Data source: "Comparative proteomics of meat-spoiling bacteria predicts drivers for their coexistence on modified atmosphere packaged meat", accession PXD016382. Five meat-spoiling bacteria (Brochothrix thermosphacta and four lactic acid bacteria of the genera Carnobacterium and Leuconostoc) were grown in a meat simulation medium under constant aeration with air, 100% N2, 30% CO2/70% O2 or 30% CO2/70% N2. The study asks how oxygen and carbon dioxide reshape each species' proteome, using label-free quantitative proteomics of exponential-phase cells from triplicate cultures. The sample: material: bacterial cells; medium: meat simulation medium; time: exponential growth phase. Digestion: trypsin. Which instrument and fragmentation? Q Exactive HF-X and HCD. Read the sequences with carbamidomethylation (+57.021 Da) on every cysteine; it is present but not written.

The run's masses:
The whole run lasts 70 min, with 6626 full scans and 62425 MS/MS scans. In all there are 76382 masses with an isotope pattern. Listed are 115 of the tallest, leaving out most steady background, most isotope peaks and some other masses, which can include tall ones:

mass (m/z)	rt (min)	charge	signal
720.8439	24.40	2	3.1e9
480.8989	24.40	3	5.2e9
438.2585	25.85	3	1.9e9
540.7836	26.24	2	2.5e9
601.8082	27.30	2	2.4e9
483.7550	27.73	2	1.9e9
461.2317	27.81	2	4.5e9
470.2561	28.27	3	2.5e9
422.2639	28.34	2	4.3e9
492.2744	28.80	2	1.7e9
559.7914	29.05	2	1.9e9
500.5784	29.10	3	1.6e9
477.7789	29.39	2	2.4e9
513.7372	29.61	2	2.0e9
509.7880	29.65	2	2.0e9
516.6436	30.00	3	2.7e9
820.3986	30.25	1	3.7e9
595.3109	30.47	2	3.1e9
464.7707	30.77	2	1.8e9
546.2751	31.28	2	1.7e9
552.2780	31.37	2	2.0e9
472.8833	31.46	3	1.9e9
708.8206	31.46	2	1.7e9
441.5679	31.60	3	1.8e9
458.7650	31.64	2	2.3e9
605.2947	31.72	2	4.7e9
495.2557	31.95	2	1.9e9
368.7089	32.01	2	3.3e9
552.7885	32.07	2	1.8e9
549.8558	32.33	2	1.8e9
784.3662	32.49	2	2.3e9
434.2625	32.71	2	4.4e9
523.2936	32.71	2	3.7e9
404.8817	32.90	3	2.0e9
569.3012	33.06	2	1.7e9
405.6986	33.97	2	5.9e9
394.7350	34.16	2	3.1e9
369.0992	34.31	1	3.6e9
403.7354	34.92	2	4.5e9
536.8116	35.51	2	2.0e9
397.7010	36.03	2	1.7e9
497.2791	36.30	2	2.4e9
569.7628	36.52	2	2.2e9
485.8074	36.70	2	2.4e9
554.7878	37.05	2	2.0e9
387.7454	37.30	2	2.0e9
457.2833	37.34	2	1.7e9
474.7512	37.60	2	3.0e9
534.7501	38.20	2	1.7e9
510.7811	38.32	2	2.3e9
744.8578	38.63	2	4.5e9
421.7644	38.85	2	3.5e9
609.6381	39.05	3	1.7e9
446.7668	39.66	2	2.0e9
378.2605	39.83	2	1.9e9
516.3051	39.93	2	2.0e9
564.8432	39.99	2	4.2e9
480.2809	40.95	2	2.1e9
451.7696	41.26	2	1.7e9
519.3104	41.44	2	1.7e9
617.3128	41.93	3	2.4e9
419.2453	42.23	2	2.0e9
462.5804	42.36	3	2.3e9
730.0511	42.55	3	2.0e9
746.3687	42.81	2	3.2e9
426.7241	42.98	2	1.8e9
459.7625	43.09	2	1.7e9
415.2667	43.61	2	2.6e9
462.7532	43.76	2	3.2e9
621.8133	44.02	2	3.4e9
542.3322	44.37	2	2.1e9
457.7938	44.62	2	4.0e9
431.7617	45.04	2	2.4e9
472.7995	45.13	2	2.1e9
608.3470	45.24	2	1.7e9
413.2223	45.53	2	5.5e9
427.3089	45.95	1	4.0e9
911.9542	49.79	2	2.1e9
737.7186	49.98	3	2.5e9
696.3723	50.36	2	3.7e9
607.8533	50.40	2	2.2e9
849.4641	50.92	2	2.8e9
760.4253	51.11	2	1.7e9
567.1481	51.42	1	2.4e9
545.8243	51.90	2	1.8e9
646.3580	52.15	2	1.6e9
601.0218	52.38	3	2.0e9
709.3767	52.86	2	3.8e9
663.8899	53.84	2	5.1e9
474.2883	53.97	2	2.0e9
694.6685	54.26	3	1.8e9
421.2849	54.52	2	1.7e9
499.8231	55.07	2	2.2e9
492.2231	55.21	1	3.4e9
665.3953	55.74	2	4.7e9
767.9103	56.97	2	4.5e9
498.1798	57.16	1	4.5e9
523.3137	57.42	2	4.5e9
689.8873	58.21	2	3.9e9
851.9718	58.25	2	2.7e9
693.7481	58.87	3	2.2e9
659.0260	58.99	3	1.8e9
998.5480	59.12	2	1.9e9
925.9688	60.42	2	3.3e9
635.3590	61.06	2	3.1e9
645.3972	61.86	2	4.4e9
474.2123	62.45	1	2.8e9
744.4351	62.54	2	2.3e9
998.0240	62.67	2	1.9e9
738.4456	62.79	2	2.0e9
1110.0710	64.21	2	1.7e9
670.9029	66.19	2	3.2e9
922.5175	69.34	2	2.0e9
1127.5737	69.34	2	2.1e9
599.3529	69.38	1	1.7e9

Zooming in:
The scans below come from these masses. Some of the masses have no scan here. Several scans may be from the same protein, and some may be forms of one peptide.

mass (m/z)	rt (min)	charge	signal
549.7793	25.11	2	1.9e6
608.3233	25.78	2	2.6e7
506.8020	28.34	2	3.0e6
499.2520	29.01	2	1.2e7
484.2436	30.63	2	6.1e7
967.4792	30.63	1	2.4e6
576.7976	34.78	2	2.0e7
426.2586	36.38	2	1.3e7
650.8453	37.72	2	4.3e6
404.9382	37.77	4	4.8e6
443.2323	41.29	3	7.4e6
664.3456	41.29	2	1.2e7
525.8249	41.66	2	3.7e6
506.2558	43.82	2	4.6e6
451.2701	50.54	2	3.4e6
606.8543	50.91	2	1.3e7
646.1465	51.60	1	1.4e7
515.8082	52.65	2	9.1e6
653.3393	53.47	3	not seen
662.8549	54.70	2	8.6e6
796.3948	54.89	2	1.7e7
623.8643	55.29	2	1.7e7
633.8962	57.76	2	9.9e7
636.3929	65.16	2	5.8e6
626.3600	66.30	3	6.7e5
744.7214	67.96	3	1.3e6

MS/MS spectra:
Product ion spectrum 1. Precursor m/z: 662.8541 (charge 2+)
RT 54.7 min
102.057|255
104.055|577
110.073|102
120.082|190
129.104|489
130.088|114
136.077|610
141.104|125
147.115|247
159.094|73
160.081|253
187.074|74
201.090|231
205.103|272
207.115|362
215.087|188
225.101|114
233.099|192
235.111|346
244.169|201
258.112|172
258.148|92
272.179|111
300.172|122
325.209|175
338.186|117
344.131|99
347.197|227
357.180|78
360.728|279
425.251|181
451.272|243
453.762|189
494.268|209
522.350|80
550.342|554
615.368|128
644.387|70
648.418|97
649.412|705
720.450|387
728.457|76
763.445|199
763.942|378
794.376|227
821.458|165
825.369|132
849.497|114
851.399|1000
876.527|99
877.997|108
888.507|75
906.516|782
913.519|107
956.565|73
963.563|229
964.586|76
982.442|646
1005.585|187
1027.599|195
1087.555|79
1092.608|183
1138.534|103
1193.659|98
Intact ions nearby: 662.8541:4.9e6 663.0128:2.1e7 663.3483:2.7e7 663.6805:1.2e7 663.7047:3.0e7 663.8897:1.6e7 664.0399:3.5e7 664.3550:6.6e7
Identified fragments:
m/z 147.115: y1 +K
m/z 648.418: y5
m/z 763.445: y6 +D
m/z 876.527: y7 +I
m/z 963.563: y8 +S
m/z 1092.608: y9 +E
m/z 1193.659: y10 +T
m/z 233.099: b2 +MT
m/z 129.104: y1-H2O
m/z 130.088: y1-NH3
m/z 215.087: b2-H2O
m/z 344.131: b3-H2O
m/z 205.103: a2
m/z 102.057: immonium E
m/z 104.055: immonium M
m/z 120.082: immonium F
ID: MTESIDLQFIK, secure, 99%
Source protein: Heavy metal translocating P-type ATPase (RAK27_01785, A0AAW9K223)
Likely interfering peptide: HSLIVVAEGVMGGNEFAEK, 3+, precursor 663.01. Ions: b2 225.101, b3 338.186, y3 347.197, b4 451.272, y4 494.268, b5 550.342, b6 649.412, b7 720.450, y7 794.376, b8 849.497, y8 851.399, b9 906.516, y9 982.442, b10 1005.585, y11 1138.534

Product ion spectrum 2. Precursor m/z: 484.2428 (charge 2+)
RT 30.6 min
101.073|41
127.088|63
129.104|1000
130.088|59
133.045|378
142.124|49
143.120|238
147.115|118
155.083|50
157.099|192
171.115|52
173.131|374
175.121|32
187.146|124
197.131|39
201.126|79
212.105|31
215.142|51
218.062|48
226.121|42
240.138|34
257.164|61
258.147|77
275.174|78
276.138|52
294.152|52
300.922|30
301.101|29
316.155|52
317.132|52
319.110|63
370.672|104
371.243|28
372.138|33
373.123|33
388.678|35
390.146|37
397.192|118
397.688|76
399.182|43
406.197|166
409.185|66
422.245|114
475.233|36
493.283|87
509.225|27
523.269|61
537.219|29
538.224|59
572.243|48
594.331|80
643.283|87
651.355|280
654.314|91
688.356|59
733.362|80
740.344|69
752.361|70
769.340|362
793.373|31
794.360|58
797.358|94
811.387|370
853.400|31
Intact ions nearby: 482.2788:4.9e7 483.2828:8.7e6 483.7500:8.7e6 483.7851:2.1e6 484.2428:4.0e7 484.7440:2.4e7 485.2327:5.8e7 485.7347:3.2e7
Identified fragments:
m/z 147.115: y1 +K
m/z 275.174: y2 +Q
m/z 422.245: y3 +F
m/z 493.283: y4 +A
m/z 594.331: y5 +T
m/z 651.355: y6 +G
m/z 811.387: y7 +C
m/z 406.197: y7++
m/z 157.099: b2 +GV
m/z 317.132: b3 +C
m/z 130.088: y1-NH3
m/z 257.164: y2-H2O
m/z 258.147: y2-NH3
m/z 793.373: y7-H2O
m/z 794.360: y7-NH3
m/z 397.192: y7-H2O++
m/z 397.688: y7-NH3++
m/z 129.104: a2
m/z 475.233: p-H2O++
m/z 218.062: internal CG
m/z 276.138: internal FQ
m/z 301.101: internal CGT-H2O
m/z 319.110: internal CGT
m/z 390.146: internal CGTA
m/z 101.073: immonium Q
m/z 133.045: immonium C(cam)
ID: GVCGTAFQK, secure, 99%
Source protein: GAF domain-containing protein (RAK27_16250, A0AAW9JTM6)

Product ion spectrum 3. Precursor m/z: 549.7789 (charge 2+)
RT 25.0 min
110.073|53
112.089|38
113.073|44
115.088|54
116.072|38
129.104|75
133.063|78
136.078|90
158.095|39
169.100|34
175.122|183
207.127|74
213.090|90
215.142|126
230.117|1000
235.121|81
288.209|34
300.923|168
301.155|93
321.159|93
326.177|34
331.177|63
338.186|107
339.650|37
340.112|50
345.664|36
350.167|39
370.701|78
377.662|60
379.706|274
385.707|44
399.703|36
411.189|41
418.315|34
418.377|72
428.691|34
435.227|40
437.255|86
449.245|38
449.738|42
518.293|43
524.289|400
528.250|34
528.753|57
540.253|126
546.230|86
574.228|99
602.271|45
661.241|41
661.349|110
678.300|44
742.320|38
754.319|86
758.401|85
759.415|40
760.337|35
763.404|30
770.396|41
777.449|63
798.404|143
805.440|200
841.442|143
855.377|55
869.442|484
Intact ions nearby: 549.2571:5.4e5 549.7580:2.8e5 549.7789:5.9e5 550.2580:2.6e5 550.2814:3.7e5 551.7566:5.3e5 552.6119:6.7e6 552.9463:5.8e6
Identified fragments: nothing assigned
ID: not identified

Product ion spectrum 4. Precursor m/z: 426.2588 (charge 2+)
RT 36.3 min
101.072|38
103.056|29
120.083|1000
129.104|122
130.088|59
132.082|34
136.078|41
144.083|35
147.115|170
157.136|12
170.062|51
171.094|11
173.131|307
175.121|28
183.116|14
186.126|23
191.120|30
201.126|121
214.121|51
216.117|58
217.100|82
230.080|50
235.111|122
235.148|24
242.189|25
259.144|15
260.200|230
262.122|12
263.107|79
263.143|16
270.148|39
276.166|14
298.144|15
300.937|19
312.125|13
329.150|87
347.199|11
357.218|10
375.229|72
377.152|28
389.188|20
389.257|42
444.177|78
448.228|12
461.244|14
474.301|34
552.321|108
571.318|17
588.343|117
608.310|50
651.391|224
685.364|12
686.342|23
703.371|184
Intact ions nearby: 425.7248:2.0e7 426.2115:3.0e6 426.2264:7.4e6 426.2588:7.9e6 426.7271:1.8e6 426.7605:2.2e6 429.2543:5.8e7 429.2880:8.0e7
Identified fragments:
m/z 175.121: y1 +R
m/z 389.257: y3 +IT
m/z 552.321: y4 +Y
m/z 651.391: y5 +V
m/z 201.126: b2 +TV
m/z 259.144: y2-NH3
m/z 183.116: b2-H2O
m/z 173.131: a2
m/z 136.078: immonium Y
ID: TVVYITR, secure, 99%
Source protein: Heavy metal translocating P-type ATPase (RAK27_01785, A0AAW9K223)
Likely interfering peptide: FDNVDIK, 2+, precursor 425.72. Ions: y1 147.115, y2 260.200, b2 263.107, y3 375.229, b3 377.152, y4 474.301, y5 588.343, y6 703.371

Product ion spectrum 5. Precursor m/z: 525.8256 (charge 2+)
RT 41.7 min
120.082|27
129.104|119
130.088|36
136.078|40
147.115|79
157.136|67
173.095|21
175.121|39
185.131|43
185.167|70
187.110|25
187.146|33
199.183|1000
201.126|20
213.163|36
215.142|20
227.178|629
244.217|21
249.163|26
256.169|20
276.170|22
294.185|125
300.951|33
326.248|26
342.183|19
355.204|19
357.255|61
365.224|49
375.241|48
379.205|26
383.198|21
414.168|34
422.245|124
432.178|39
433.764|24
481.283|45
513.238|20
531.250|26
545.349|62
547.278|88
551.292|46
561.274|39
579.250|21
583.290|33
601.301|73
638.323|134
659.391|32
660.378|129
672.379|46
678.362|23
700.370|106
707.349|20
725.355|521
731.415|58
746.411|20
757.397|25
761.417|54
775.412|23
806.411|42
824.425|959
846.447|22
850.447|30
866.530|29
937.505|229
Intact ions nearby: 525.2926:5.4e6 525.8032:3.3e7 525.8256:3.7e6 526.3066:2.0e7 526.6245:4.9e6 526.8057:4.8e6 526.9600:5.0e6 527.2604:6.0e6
Identified fragments:
m/z 147.115: y1 +K
m/z 433.764: y8++
m/z 185.131: b2 +AL
m/z 256.169: b3 +A
m/z 678.362: b7
m/z 129.104: y1-H2O
m/z 130.088: y1-NH3
m/z 157.136: a2
ID: ALAAHVDILK, uncertain, 55% / another sequence or form, uncertain, 45%
Source protein: Uncharacterized protein (RAK27_16200, A0AAW9K6F8), if the peptide is right
Likely interfering peptide: ILVSSEGAFK, 2+, precursor 525.80. Ions: b2 227.178, y2 294.185, b3 326.248, y3 365.224, y4 422.245, y5 551.292, y6 638.323, y7 725.355, y8 824.425, y9 937.505

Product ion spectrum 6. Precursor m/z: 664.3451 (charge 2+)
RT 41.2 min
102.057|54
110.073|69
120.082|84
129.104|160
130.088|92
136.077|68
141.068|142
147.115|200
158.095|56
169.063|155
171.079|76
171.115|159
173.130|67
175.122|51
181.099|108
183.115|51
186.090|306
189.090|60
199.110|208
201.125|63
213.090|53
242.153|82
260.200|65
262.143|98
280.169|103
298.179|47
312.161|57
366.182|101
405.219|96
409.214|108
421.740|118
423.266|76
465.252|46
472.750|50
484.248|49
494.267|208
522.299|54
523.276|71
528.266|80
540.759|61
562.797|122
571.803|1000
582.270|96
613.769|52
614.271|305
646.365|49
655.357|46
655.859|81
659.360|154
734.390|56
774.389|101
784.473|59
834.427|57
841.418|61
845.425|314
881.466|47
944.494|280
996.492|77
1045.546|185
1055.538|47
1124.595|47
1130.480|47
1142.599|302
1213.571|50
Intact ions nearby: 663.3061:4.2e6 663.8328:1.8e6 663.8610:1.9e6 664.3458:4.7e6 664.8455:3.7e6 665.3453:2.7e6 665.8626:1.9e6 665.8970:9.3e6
Identified fragments:
m/z 147.115: y1 +K
m/z 262.143: y2 +D
m/z 409.214: y3 +F
m/z 522.299: y4 +L
m/z 659.360: y5 +H
m/z 774.389: y6 +D
m/z 845.425: y7 +A
m/z 944.494: y8 +V
m/z 472.750: y8++
m/z 1045.546: y9 +T
m/z 523.276: y9++
m/z 1142.599: y10 +P
m/z 571.803: y10++
m/z 186.090: b2 +AN
m/z 129.104: y1-H2O
m/z 130.088: y1-NH3
m/z 1124.595: y10-H2O
m/z 562.797: y10-H2O++
m/z 169.063: b2-NH3
m/z 366.182: b4-H2O
m/z 465.252: b5-H2O
m/z 158.095: a2
m/z 171.115: internal VA
m/z 173.130: internal TV-CO
m/z 181.099: internal PT-H2O
m/z 183.115: internal TV-H2O
m/z 199.110: internal PT
m/z 201.125: internal TV
m/z 280.169: internal PTV-H2O
m/z 298.179: internal PTV
m/z 484.248: internal PTVAD
m/z 110.073: immonium H
m/z 120.082: immonium F
ID: ANPTVADHLFDK, secure, 99%
Source protein: Pyruvate:ferredoxin (Flavodoxin) oxidoreductase (nifJ, A0AAW9JV02)

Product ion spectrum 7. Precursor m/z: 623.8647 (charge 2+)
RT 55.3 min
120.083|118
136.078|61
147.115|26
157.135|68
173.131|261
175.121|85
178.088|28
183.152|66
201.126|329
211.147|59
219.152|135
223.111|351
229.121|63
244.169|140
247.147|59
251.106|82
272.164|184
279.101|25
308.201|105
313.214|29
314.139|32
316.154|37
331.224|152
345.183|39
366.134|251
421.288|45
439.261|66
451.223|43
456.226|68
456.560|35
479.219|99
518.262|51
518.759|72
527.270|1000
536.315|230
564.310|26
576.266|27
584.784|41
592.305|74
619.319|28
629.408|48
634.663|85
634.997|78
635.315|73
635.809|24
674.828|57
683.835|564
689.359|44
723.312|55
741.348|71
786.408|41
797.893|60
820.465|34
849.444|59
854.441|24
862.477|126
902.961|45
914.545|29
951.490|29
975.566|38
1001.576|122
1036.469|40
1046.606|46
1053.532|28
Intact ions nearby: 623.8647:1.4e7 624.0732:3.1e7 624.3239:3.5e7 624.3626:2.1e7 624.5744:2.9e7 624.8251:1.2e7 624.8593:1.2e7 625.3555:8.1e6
Identified fragments:
m/z 147.115: y1 +K
m/z 244.169: y2 +P
m/z 862.477: y8
m/z 975.566: y9 +I
m/z 1046.606: y10 +A
m/z 201.126: b2 +SL
m/z 272.164: b3 +A
m/z 173.131: a2
m/z 120.083: immonium F
ID: SLAIGDSIFVPK, probable, 90%
Source protein: Heavy metal translocating P-type ATPase (RAK27_01785, A0AAW9K223)
Likely interfering peptide: VFSGDIAAAVGLK, 2+, precursor 624.36. Ions: b2 247.147, b6 619.319, y7 629.408, y10 914.545, y11 1001.576

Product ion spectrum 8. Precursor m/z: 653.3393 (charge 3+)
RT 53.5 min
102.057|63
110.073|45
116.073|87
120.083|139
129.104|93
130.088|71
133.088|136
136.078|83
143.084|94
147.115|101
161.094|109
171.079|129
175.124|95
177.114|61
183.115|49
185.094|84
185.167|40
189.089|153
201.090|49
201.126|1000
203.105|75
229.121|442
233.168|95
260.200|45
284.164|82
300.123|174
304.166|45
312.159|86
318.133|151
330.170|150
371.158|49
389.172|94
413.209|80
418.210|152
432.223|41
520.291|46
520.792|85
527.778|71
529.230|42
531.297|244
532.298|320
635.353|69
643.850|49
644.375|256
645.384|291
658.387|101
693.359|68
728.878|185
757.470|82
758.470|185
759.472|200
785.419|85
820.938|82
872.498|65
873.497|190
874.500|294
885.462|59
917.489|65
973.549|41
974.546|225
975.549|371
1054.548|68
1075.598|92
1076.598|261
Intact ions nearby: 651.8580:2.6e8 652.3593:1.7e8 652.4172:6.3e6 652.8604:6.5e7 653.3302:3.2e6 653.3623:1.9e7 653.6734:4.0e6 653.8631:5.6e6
Identified fragments:
m/z 147.115: y1 +K
m/z 260.200: y2 +L
m/z 658.387: y6
m/z 917.489: y8 +MQ
m/z 1054.548: y9 +H
m/z 527.778: y9++
m/z 693.359: y12++ +SLM
m/z 728.878: y13++ +A
m/z 785.419: y14++ +I
m/z 820.938: y15++ +A
m/z 885.462: y16++ +E
m/z 189.089: b2 +ST
m/z 318.133: b3 +E
m/z 389.172: b4 +A
m/z 129.104: y1-H2O
m/z 130.088: y1-NH3
m/z 171.079: b2-H2O
m/z 300.123: b3-H2O
m/z 371.158: b4-H2O
m/z 161.094: a2
m/z 102.057: immonium E
m/z 110.073: immonium H
ID: STEAIASLMHMQPETALK, secure, 99%
Source protein: Heavy metal translocating P-type ATPase (RAK27_01785, A0AAW9K223)
Likely interfering peptide: DLTTDLIINER, 2+, precursor 651.86. Ions: b2 229.121, y2 304.166, b3 330.170, y3 418.210, y4 531.297, y6 757.470, y7 872.498, y8 973.549

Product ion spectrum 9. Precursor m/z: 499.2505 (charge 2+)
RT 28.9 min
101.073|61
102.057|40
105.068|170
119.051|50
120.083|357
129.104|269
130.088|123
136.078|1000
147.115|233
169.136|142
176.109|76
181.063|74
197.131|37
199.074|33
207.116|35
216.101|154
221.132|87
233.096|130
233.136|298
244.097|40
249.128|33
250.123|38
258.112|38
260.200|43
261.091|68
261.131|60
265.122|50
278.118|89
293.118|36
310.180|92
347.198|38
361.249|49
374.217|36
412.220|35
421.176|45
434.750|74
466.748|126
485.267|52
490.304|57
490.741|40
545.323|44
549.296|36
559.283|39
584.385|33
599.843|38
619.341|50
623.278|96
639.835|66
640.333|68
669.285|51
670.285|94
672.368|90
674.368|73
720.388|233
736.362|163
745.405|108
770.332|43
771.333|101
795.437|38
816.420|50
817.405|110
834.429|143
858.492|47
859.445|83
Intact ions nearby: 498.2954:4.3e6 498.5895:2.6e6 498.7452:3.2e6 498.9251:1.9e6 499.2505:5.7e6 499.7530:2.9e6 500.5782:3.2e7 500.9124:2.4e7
Identified fragments:
m/z 147.115: y1 +K
m/z 260.200: y2 +I
m/z 361.249: y3 +T
m/z 619.341: y5 +EE
m/z 720.388: y6 +T
m/z 834.429: y7 +N
m/z 278.118: b2 +YN
m/z 129.104: y1-H2O
m/z 130.088: y1-NH3
m/z 816.420: y7-H2O
m/z 817.405: y7-NH3
m/z 261.091: b2-NH3
m/z 250.123: a2
m/z 490.741: p-NH3++
m/z 102.057: immonium E
m/z 136.078: immonium Y
ID: YNTEETIK, secure, 99%
Source protein: TetR/AcrR family transcriptional regulator (RAK27_00130, A0AAW9JUA2)
Likely interfering peptide: SQYEQLAEQNRK, 3+, precursor 498.59. Ions: b2 216.101, y4 545.323, y5 674.368, y6 745.405, y7 858.492

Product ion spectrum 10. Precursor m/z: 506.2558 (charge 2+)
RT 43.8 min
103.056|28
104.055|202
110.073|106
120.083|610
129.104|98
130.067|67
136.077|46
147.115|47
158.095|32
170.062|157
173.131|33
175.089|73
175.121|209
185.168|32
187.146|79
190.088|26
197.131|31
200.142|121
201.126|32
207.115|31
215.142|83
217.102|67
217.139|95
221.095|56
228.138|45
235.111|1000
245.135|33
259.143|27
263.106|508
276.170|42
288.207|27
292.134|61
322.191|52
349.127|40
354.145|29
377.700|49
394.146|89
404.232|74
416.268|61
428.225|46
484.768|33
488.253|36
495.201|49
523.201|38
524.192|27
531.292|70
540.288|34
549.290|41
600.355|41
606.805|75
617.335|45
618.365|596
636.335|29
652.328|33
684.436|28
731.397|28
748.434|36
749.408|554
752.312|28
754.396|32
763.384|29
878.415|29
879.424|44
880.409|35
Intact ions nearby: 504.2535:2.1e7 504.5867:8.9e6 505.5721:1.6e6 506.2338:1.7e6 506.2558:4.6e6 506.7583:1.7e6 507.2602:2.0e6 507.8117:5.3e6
Identified fragments:
m/z 175.121: y1 +R
m/z 276.170: y2 +T
m/z 404.232: y3 +Q
m/z 618.365: y5 +LT
m/z 749.408: y6 +M
m/z 263.106: b2 +DF
m/z 394.146: b3 +M
m/z 158.095: y1-NH3
m/z 259.143: y2-NH3
m/z 488.253: y4-NH3
m/z 600.355: y5-H2O
m/z 731.397: y6-H2O
m/z 235.111: a2
m/z 187.146: internal LT-CO
m/z 197.131: internal LT-H2O
m/z 215.142: internal LT
m/z 217.139: internal ML-CO
m/z 245.135: internal ML
m/z 104.055: immonium M
m/z 120.083: immonium F
ID: DFMLTQTR, secure, 98%
Source protein: Pyruvate:ferredoxin (Flavodoxin) oxidoreductase (nifJ, A0AAW9JV02)

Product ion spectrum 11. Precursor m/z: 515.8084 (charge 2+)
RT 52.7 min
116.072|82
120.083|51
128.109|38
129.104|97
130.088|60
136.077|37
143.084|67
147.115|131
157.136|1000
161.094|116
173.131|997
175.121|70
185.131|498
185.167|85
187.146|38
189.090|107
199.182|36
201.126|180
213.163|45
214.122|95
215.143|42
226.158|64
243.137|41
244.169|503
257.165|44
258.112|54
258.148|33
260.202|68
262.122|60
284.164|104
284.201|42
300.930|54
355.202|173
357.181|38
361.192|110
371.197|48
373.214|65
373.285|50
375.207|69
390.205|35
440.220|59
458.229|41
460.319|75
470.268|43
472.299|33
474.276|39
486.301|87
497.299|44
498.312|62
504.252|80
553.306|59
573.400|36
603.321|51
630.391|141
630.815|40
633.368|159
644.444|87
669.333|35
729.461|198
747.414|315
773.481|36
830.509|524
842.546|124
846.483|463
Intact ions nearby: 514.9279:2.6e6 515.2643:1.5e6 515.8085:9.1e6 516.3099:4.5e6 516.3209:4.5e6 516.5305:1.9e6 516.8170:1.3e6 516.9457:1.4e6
Identified fragments:
m/z 147.115: y1 +K
m/z 244.169: y2 +P
m/z 373.214: y3 +E
m/z 486.301: y4 +L
m/z 633.368: y5 +F
m/z 747.414: y6 +N
m/z 846.483: y7 +V
m/z 185.131: b2 +AI
m/z 284.201: b3 +V
m/z 129.104: y1-H2O
m/z 130.088: y1-NH3
m/z 226.158: y2-H2O
m/z 355.202: y3-H2O
m/z 157.136: a2
m/z 185.167: internal IV-CO
m/z 213.163: internal IV
m/z 214.122: internal VN
m/z 215.143: internal LE-CO
m/z 243.137: internal LE
m/z 262.122: internal NF
m/z 361.192: internal VNF
m/z 375.207: internal NFL
m/z 390.205: internal FLE
m/z 474.276: internal IVNF
m/z 504.252: internal NFLE
m/z 120.083: immonium F
ID: AIVNFLEPK, secure, 99%
Source protein: Heavy metal translocating P-type ATPase (RAK27_01785, A0AAW9K223)
Likely interfering peptide: SIGEAISILK, 2+, precursor 515.82. Ions: b2 201.126, b3 258.148, y2 260.202, y3 373.285, b5 458.229, y4 460.319, y6 644.444, y8 830.509

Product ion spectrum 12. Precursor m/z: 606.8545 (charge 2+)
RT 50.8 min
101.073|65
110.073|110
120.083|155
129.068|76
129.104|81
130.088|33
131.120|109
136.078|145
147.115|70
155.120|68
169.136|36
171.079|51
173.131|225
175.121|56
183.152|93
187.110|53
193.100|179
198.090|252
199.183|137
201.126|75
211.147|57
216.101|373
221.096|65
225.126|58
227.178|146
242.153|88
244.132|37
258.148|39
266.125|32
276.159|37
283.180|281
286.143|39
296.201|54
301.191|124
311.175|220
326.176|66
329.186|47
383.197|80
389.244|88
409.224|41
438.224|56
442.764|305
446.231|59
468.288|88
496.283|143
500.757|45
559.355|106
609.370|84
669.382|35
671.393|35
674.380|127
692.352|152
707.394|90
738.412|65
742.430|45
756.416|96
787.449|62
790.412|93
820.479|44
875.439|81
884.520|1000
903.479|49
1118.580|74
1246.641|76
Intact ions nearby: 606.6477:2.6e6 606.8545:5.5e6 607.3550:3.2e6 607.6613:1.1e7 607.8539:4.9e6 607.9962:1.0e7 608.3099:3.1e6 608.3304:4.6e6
Identified fragments:
m/z 147.115: y1 +K
m/z 276.159: y2 +E
m/z 389.244: y3 +I
m/z 559.355: y5 +GI
m/z 674.380: y6 +D
m/z 884.520: y8 +PI
m/z 442.764: y8++
m/z 129.068: b2 +GA
m/z 216.101: b3 +S
m/z 329.186: b4 +I
m/z 129.104: y1-H2O
m/z 130.088: y1-NH3
m/z 258.148: y2-H2O
m/z 198.090: b3-H2O
m/z 311.175: b4-H2O
m/z 101.073: a2
m/z 301.191: a4
m/z 173.131: internal SI-CO
m/z 183.152: internal IP-CO
m/z 199.183: internal II-CO
m/z 201.126: internal SI
m/z 211.147: internal IP
m/z 227.178: internal II
m/z 286.143: internal IDG
m/z 326.176: internal PID
m/z 383.197: internal PIDG
m/z 496.283: internal PIDGI
m/z 609.370: internal PIDGII
ID: GASIPIDGIIEK, secure, 99%
Source protein: Heavy metal translocating P-type ATPase (RAK27_01785, A0AAW9K223)

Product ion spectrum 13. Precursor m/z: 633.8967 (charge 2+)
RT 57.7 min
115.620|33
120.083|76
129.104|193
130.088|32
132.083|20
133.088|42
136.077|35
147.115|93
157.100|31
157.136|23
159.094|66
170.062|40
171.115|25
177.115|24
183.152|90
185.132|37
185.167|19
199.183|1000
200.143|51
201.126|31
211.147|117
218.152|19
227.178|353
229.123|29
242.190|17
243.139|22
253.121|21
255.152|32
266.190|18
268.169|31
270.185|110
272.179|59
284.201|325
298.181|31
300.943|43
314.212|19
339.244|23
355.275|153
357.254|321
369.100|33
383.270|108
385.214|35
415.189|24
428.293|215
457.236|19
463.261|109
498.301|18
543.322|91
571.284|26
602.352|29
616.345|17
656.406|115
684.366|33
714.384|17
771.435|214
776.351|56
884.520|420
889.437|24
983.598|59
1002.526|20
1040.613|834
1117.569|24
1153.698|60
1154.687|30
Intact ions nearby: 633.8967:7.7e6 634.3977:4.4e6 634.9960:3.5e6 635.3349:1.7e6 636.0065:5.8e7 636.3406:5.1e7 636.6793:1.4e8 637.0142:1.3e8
Identified fragments:
m/z 147.115: y1 +K
m/z 357.254: y3 +PI
m/z 428.293: y4 +A
m/z 543.322: y5 +D
m/z 656.406: y6 +I
m/z 771.435: y7 +D
m/z 884.520: y8 +L
m/z 983.598: y9 +V
m/z 1040.613: y10 +G
m/z 1153.698: y11 +I
m/z 227.178: b2 +II
m/z 284.201: b3 +G
m/z 383.270: b4 +V
m/z 129.104: y1-H2O
m/z 130.088: y1-NH3
m/z 242.190: y2-H2O
m/z 339.244: y3-H2O
m/z 266.190: b3-H2O
m/z 199.183: a2
m/z 355.275: a4
m/z 157.100: internal GV
m/z 171.115: internal IG
m/z 183.152: internal PI-CO
m/z 201.126: internal LD-CO
m/z 211.147: internal PI
m/z 229.123: internal LD
m/z 270.185: internal IGV
m/z 385.214: internal GVLD
m/z 415.189: internal DIDA
m/z 457.236: internal LDID
ID: IIGVLDIDAPIK, probable, 95%
Source protein: GAF domain-containing protein (RAK27_16250, A0AAW9JTM6)

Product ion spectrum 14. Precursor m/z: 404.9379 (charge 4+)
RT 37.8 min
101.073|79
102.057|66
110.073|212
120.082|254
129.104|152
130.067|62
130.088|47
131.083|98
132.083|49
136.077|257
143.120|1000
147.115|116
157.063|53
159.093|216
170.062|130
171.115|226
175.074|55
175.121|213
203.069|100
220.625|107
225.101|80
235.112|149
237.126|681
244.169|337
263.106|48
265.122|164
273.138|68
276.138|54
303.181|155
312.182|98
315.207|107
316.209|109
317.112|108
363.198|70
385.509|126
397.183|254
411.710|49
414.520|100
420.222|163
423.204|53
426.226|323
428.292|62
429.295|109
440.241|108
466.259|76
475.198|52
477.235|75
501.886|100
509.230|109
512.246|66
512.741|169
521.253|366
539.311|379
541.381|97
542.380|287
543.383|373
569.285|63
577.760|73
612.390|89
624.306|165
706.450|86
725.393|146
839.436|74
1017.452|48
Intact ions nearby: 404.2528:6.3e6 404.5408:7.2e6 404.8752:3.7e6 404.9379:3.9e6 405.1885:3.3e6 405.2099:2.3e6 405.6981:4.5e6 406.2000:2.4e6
Identified fragments:
m/z 175.121: y1 +R
m/z 312.182: y2 +H
m/z 440.241: y3 +Q
m/z 220.625: y3++
m/z 569.285: y4 +E
m/z 276.138: b2 +FQ
m/z 101.073: immonium Q
m/z 102.057: immonium E
m/z 110.073: immonium H
m/z 120.082: immonium F
ID: FQEHFPEMEQHR picked at isotope +2, uncertain, 45% / another sequence or form, uncertain, 55%
Source protein: Methyltransferase domain-containing protein (MX635_07205, A0AAW8RB23), if the peptide is right

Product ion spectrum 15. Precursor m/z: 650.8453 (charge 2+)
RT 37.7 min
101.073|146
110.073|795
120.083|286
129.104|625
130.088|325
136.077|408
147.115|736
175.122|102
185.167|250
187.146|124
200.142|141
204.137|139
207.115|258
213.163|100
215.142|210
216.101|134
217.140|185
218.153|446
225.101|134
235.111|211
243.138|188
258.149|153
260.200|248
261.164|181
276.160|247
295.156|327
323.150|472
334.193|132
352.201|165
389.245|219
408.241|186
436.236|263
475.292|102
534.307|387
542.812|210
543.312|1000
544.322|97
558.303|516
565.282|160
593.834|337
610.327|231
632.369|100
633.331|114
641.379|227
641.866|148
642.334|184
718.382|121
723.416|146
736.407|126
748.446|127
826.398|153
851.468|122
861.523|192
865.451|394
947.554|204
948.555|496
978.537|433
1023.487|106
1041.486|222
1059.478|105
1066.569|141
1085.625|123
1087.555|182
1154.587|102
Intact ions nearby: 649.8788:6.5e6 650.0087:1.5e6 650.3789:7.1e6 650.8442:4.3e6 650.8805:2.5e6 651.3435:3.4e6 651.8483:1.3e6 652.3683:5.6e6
Identified fragments:
m/z 147.115: y1 +K
m/z 260.200: y2 +I
m/z 475.292: y4 +SQ
m/z 736.407: y6 +NF
m/z 865.451: y7 +E
m/z 978.537: y8 +L
m/z 558.303: y9++ +H
m/z 323.150: b4
m/z 436.236: b5 +L
m/z 565.282: b6 +E
m/z 826.398: b8 +NF
m/z 1041.486: b10 +SQ
m/z 129.104: y1-H2O
m/z 130.088: y1-NH3
m/z 295.156: a4
m/z 408.241: a5
m/z 642.334: p-NH3++
m/z 101.073: immonium Q
m/z 110.073: immonium H
m/z 120.083: immonium F
ID: GGAHLENFSQIK, secure, 99%
Source protein: Heavy metal translocating P-type ATPase (RAK27_01785, A0AAW9K223)
Likely interfering peptide: YATNQITQYAK, 2+, precursor 650.84. Ions: y2 218.153, b2 235.111, y5 610.327, y6 723.416, y7 851.468, y9 1066.569

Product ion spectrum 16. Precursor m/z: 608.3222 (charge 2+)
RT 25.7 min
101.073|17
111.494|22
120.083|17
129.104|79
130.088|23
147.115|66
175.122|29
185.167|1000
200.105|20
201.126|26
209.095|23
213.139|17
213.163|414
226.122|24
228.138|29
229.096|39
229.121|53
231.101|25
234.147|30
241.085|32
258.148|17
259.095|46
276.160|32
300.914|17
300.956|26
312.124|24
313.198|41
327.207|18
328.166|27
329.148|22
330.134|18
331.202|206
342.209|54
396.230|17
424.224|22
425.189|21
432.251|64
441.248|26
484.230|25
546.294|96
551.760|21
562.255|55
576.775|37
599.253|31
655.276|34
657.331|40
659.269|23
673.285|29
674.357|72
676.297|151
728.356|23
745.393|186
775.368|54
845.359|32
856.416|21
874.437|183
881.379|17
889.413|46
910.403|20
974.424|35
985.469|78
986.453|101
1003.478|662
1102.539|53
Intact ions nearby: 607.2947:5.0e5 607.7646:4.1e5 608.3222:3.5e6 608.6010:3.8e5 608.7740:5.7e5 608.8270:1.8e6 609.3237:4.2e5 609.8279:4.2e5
Identified fragments:
m/z 147.115: y1 +K
m/z 234.147: y2 +S
m/z 331.202: y3 +P
m/z 432.251: y4 +T
m/z 546.294: y5 +N
m/z 674.357: y6 +Q
m/z 745.393: y7 +A
m/z 874.437: y8 +E
m/z 1003.478: y9 +E
m/z 213.163: b2 +LV
m/z 342.209: b3 +E
m/z 129.104: y1-H2O
m/z 130.088: y1-NH3
m/z 657.331: y6-NH3
m/z 985.469: y9-H2O
m/z 986.453: y9-NH3
m/z 185.167: a2
m/z 200.105: internal AQ
m/z 201.126: internal VE-CO
m/z 229.121: internal VE
m/z 231.101: internal EE-CO
m/z 241.085: internal EE-H2O
m/z 259.095: internal EE
m/z 312.124: internal EEA-H2O
m/z 329.148: internal EAQ
m/z 330.134: internal EEA
m/z 101.073: immonium Q
ID: LVEEAQNTPSK, secure, 99%
Source protein: Heavy metal translocating P-type ATPase (RAK27_01785, A0AAW9K223)
Likely interfering peptide: VLNNVNGNDEK, 2+, precursor 608.31. Ions: y2 276.160, b3 327.207, b4 441.248, y5 562.255, y6 676.297, y7 775.368, y8 889.413

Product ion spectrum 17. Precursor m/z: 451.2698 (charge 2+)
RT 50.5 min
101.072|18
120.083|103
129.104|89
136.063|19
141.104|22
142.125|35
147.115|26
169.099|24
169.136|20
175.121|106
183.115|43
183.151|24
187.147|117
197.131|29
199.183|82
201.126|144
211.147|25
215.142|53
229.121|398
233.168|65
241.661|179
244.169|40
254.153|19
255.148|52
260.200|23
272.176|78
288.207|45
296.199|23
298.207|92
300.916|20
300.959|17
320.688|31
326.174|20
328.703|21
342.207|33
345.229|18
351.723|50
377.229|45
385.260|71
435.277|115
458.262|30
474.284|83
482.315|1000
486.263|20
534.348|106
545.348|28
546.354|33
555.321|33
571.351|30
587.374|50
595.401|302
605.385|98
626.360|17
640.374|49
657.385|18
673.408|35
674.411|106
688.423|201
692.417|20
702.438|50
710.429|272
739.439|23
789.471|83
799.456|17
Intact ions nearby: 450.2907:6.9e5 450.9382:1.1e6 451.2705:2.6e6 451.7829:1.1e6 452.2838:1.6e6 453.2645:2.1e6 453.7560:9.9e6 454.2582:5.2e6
Identified fragments: nothing assigned
ID: none found

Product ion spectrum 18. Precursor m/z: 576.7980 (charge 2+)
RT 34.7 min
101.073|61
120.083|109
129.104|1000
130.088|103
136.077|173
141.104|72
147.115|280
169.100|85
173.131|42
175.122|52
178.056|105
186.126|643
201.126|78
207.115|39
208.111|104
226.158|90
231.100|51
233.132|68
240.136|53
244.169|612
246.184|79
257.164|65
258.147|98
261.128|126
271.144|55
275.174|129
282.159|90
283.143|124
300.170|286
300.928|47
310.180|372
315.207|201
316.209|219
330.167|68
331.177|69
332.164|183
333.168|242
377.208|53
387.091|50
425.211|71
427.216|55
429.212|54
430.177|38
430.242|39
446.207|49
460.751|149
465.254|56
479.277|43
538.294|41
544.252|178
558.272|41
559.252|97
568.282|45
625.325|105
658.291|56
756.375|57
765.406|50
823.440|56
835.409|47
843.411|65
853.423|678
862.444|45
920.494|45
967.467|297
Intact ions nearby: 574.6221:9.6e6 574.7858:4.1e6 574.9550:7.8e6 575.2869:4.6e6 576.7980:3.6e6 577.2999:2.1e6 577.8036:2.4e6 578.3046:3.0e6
Identified fragments:
m/z 147.115: y1 +K
m/z 310.180: y2 +Y
m/z 425.211: y3 +D
m/z 538.294: y4 +L
m/z 625.325: y5 +S
m/z 756.375: y6 +M
m/z 853.423: y7 +P
m/z 427.216: y7++
m/z 967.467: y8 +N
m/z 186.126: b2 +GK
m/z 300.170: b3 +N
m/z 843.411: b8
m/z 129.104: y1-H2O
m/z 130.088: y1-NH3
m/z 835.409: y7-H2O
m/z 169.100: b2-NH3
m/z 282.159: b3-H2O
m/z 283.143: b3-NH3
m/z 568.282: p-NH3++
m/z 173.131: internal SL-CO
m/z 201.126: internal SL
m/z 544.252: internal PMSLD
m/z 136.077: immonium Y
ID: GKNPMSLDYK, secure, 99%
Source protein: Pyruvate:ferredoxin (Flavodoxin) oxidoreductase (nifJ, A0AAW9JV02)

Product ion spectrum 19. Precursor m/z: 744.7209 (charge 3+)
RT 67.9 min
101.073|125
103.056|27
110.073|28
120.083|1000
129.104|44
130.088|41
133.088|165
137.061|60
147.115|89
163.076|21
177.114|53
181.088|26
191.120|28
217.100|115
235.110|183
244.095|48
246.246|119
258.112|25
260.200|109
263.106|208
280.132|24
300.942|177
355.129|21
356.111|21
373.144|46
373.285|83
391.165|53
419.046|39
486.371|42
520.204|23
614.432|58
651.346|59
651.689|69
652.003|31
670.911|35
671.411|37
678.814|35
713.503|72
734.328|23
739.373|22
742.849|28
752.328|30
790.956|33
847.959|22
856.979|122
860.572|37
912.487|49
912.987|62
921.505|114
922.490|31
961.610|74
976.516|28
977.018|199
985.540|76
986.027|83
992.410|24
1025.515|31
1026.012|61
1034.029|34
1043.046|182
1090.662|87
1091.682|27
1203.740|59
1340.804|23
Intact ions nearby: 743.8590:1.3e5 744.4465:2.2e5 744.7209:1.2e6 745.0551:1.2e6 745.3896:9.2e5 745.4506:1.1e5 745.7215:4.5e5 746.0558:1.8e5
Identified fragments:
m/z 147.115: y1 +K
m/z 260.200: y2 +L
m/z 373.285: y3 +L
m/z 486.371: y4 +L
m/z 614.432: y5 +Q
m/z 713.503: y6 +V
m/z 860.572: y7 +F
m/z 961.610: y8 +T
m/z 1090.662: y9 +E
m/z 1203.740: y10 +L
m/z 1340.804: y11 +H
m/z 670.911: y11++
m/z 856.979: y14++ +DQE
m/z 921.505: y15++ +E
m/z 985.540: y16++ +Q
m/z 1043.046: y17++ +D
m/z 263.106: b2 +FD
m/z 391.165: b3 +Q
m/z 520.204: b4 +E
m/z 129.104: y1-H2O
m/z 130.088: y1-NH3
m/z 790.956: y13-NH3++
m/z 847.959: y14-H2O++
m/z 912.487: y15-H2O++
m/z 912.987: y15-NH3++
m/z 976.516: y16-H2O++
m/z 977.018: y16-NH3++
m/z 1034.029: y17-H2O++
m/z 235.110: a2
m/z 244.095: internal DQ
m/z 258.112: internal QE
m/z 101.073: immonium Q
m/z 110.073: immonium H
m/z 120.083: immonium F
m/z 671.411: y11++ iso1
ID: FDQEDQEHLETFVQLLLK, secure, 99%
Source protein: GAF domain-containing protein (RAK27_16250, A0AAW9JTM6)

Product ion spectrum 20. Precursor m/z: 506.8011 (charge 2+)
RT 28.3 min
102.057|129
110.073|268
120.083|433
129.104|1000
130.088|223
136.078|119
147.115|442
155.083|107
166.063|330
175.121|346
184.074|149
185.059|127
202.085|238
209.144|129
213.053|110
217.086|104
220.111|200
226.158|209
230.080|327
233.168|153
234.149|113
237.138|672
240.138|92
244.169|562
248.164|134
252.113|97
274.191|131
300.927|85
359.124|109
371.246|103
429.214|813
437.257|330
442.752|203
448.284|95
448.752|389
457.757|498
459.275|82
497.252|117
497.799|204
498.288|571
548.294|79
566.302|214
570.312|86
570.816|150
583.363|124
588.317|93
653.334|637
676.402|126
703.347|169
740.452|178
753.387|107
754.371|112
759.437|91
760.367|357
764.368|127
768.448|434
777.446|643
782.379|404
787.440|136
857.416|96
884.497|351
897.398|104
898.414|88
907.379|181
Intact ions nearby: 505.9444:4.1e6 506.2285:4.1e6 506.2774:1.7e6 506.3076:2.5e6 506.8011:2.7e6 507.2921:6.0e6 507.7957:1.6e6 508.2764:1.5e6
Identified fragments:
m/z 147.115: y1 +K
m/z 787.440: y7
m/z 884.497: y8 +P
m/z 442.752: y8++
m/z 226.158: b2 +KP
m/z 129.104: y1-H2O
m/z 130.088: y1-NH3
m/z 497.799: p-H2O++
m/z 498.288: p-NH3++
m/z 102.057: immonium E
ID: KPGNLENLK, probable, 90%
Source protein: Na+-translocating membrane potential-generating system MpsC domain-containing protein (RAK27_12050, A0AAW9JSA4)
Likely interfering peptide: VHTVESLTK, 2+, precursor 507.29. Ions: b2 237.138, y2 248.164, b4 437.257, y4 448.284, b5 566.302, b6 653.334, y6 676.402, y7 777.446

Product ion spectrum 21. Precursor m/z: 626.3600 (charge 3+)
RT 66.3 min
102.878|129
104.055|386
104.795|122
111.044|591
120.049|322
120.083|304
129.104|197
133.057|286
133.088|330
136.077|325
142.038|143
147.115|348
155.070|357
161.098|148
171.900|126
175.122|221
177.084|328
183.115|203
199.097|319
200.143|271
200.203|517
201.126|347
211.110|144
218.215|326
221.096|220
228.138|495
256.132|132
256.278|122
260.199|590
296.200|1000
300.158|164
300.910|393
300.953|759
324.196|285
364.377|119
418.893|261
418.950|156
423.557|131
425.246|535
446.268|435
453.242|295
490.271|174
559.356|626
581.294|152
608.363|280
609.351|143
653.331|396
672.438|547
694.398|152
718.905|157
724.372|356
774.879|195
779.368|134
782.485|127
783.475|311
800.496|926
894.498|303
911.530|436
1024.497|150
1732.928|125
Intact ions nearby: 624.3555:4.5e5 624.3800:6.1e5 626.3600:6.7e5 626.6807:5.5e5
Identified fragments: nothing assigned
ID: not identified

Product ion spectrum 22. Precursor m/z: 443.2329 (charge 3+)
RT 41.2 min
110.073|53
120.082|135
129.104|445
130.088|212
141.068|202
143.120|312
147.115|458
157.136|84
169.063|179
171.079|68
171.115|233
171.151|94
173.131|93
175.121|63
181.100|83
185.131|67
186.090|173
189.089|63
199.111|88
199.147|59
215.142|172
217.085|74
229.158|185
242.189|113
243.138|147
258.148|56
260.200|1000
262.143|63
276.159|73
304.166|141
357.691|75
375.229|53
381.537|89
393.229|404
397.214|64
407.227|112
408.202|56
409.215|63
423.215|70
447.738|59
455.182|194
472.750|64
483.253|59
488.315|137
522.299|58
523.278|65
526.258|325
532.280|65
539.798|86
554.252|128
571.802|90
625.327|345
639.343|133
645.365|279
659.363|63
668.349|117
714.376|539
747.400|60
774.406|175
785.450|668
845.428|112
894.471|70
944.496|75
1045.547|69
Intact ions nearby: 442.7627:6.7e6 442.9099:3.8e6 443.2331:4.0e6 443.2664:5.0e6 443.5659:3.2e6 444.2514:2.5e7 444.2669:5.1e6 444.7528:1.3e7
The same neutral mass as scan 6, at another charge and at about the same time. Recurring here: that scan's y4, y5, y7, y8, y8++, y9, y9++ and y10++.
Identified fragments:
m/z 147.115: y1 +K
m/z 262.143: y2 +D
m/z 409.215: y3 +F
m/z 522.299: y4 +L
m/z 659.363: y5 +H
m/z 845.428: y7 +AD
m/z 423.215: y7++
m/z 944.496: y8 +V
m/z 472.750: y8++
m/z 1045.547: y9 +T
m/z 523.278: y9++
m/z 571.802: y10++ +P
m/z 381.537: y10+++
m/z 186.090: b2 +AN
m/z 129.104: y1-H2O
m/z 130.088: y1-NH3
m/z 169.063: b2-NH3
m/z 110.073: immonium H
m/z 120.082: immonium F
ID: ANPTVADHLFDK, secure, 99%
Source protein: Pyruvate:ferredoxin (Flavodoxin) oxidoreductase (nifJ, A0AAW9JV02)

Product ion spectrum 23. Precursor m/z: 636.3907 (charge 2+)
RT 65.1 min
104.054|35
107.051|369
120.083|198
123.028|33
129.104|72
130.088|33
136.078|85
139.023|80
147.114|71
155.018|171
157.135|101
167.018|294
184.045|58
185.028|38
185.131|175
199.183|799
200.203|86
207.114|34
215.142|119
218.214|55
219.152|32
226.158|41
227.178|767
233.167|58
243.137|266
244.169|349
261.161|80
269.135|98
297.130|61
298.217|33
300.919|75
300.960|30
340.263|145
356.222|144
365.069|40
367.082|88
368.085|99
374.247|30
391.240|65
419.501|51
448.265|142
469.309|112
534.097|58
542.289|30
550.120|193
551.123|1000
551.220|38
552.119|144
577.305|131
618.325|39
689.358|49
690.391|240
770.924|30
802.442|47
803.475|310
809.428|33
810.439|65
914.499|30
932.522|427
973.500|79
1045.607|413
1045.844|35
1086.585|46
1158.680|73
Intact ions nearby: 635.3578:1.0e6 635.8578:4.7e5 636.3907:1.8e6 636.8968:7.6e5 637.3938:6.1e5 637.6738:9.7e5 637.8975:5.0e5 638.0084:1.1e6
Identified fragments:
m/z 147.114: y1 +K
m/z 244.169: y2 +P
m/z 391.240: y3 +F
m/z 448.265: y4 +G
m/z 577.305: y5 +E
m/z 690.391: y6 +L
m/z 803.475: y7 +I
m/z 932.522: y8 +E
m/z 1045.607: y9 +I
m/z 227.178: b2 +LL
m/z 340.263: b3 +I
m/z 469.309: b4 +E
m/z 129.104: y1-H2O
m/z 130.088: y1-NH3
m/z 226.158: y2-H2O
m/z 199.183: a2
m/z 215.142: internal IE-CO
m/z 243.137: internal IE
m/z 356.222: internal LIE
m/z 120.083: immonium F
ID: LLIEILEGFPK, secure, 99%
Source protein: Uncharacterized protein (RAK27_16200, A0AAW9K6F8)

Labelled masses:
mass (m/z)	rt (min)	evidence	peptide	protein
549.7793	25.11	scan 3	unassigned	-
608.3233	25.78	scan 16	LVEEAQNTPSK	Heavy metal translocating P-type ATPase (A0AAW9K223)
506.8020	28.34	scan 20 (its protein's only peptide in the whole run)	KPGNLENLK	Na+-translocating membrane potential-generating system MpsC domain-containing protein (A0AAW9JSA4) (rests on one peptide)
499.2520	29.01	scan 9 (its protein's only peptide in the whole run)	YNTEETIK	TetR/AcrR family transcriptional regulator (A0AAW9JUA2) (rests on one peptide)
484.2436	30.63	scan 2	GVCGTAFQK	GAF domain-containing protein (A0AAW9JTM6)
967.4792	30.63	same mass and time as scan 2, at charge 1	GVCGTAFQK	GAF domain-containing protein (A0AAW9JTM6)
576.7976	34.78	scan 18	GKNPMSLDYK	nifJ
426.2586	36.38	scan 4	TVVYITR	Heavy metal translocating P-type ATPase (A0AAW9K223)
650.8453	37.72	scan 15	GGAHLENFSQIK	Heavy metal translocating P-type ATPase (A0AAW9K223)
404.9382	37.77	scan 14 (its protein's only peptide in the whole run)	FQEHFPEMEQHR picked at isotope +2 (only a guess)	Methyltransferase domain-containing protein (A0AAW8RB23), if the peptide is right (rests on one peptide)
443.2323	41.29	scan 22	ANPTVADHLFDK	nifJ
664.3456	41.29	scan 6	ANPTVADHLFDK	nifJ
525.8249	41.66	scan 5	ALAAHVDILK (uncertain)	Uncharacterized protein (A0AAW9K6F8), if the peptide is right
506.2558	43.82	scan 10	DFMLTQTR	nifJ
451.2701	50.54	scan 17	unassigned	-
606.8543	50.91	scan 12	GASIPIDGIIEK	Heavy metal translocating P-type ATPase (A0AAW9K223)
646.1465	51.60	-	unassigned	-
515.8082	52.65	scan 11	AIVNFLEPK	Heavy metal translocating P-type ATPase (A0AAW9K223)
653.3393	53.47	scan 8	STEAIASLMHMQPETALK	Heavy metal translocating P-type ATPase (A0AAW9K223)
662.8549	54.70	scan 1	MTESIDLQFIK	Heavy metal translocating P-type ATPase (A0AAW9K223)
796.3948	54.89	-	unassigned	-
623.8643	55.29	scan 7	SLAIGDSIFVPK	Heavy metal translocating P-type ATPase (A0AAW9K223)
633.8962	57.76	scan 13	IIGVLDIDAPIK	GAF domain-containing protein (A0AAW9JTM6)
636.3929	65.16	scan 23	LLIEILEGFPK	Uncharacterized protein (A0AAW9K6F8)
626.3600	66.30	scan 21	unassigned	-
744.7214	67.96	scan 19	FDQEDQEHLETFVQLLLK	GAF domain-containing protein (A0AAW9JTM6)

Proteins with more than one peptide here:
- Scans 1, 4, 7, 8, 11, 12, 15 and 16: 8 peptides of Heavy metal translocating P-type ATPase (RAK27_01785, A0AAW9K223). These scans cover residues 107-124, 138-161, 216-226, 304-315, 364-383 and 430-436 of its 648 residues.
- Scans 2, 13 and 19: 3 peptides of GAF domain-containing protein (RAK27_16250, A0AAW9JTM6). These scans cover residues 76-84, 120-131 and 134-151 of its 155 residues.
- Scans 6, 10, 18 and 22: 3 peptides of Pyruvate:ferredoxin (Flavodoxin) oxidoreductase (nifJ, A0AAW9JV02). These scans cover residues 1113-1122, 1131-1138 and 1145-1156 of its 1185 residues.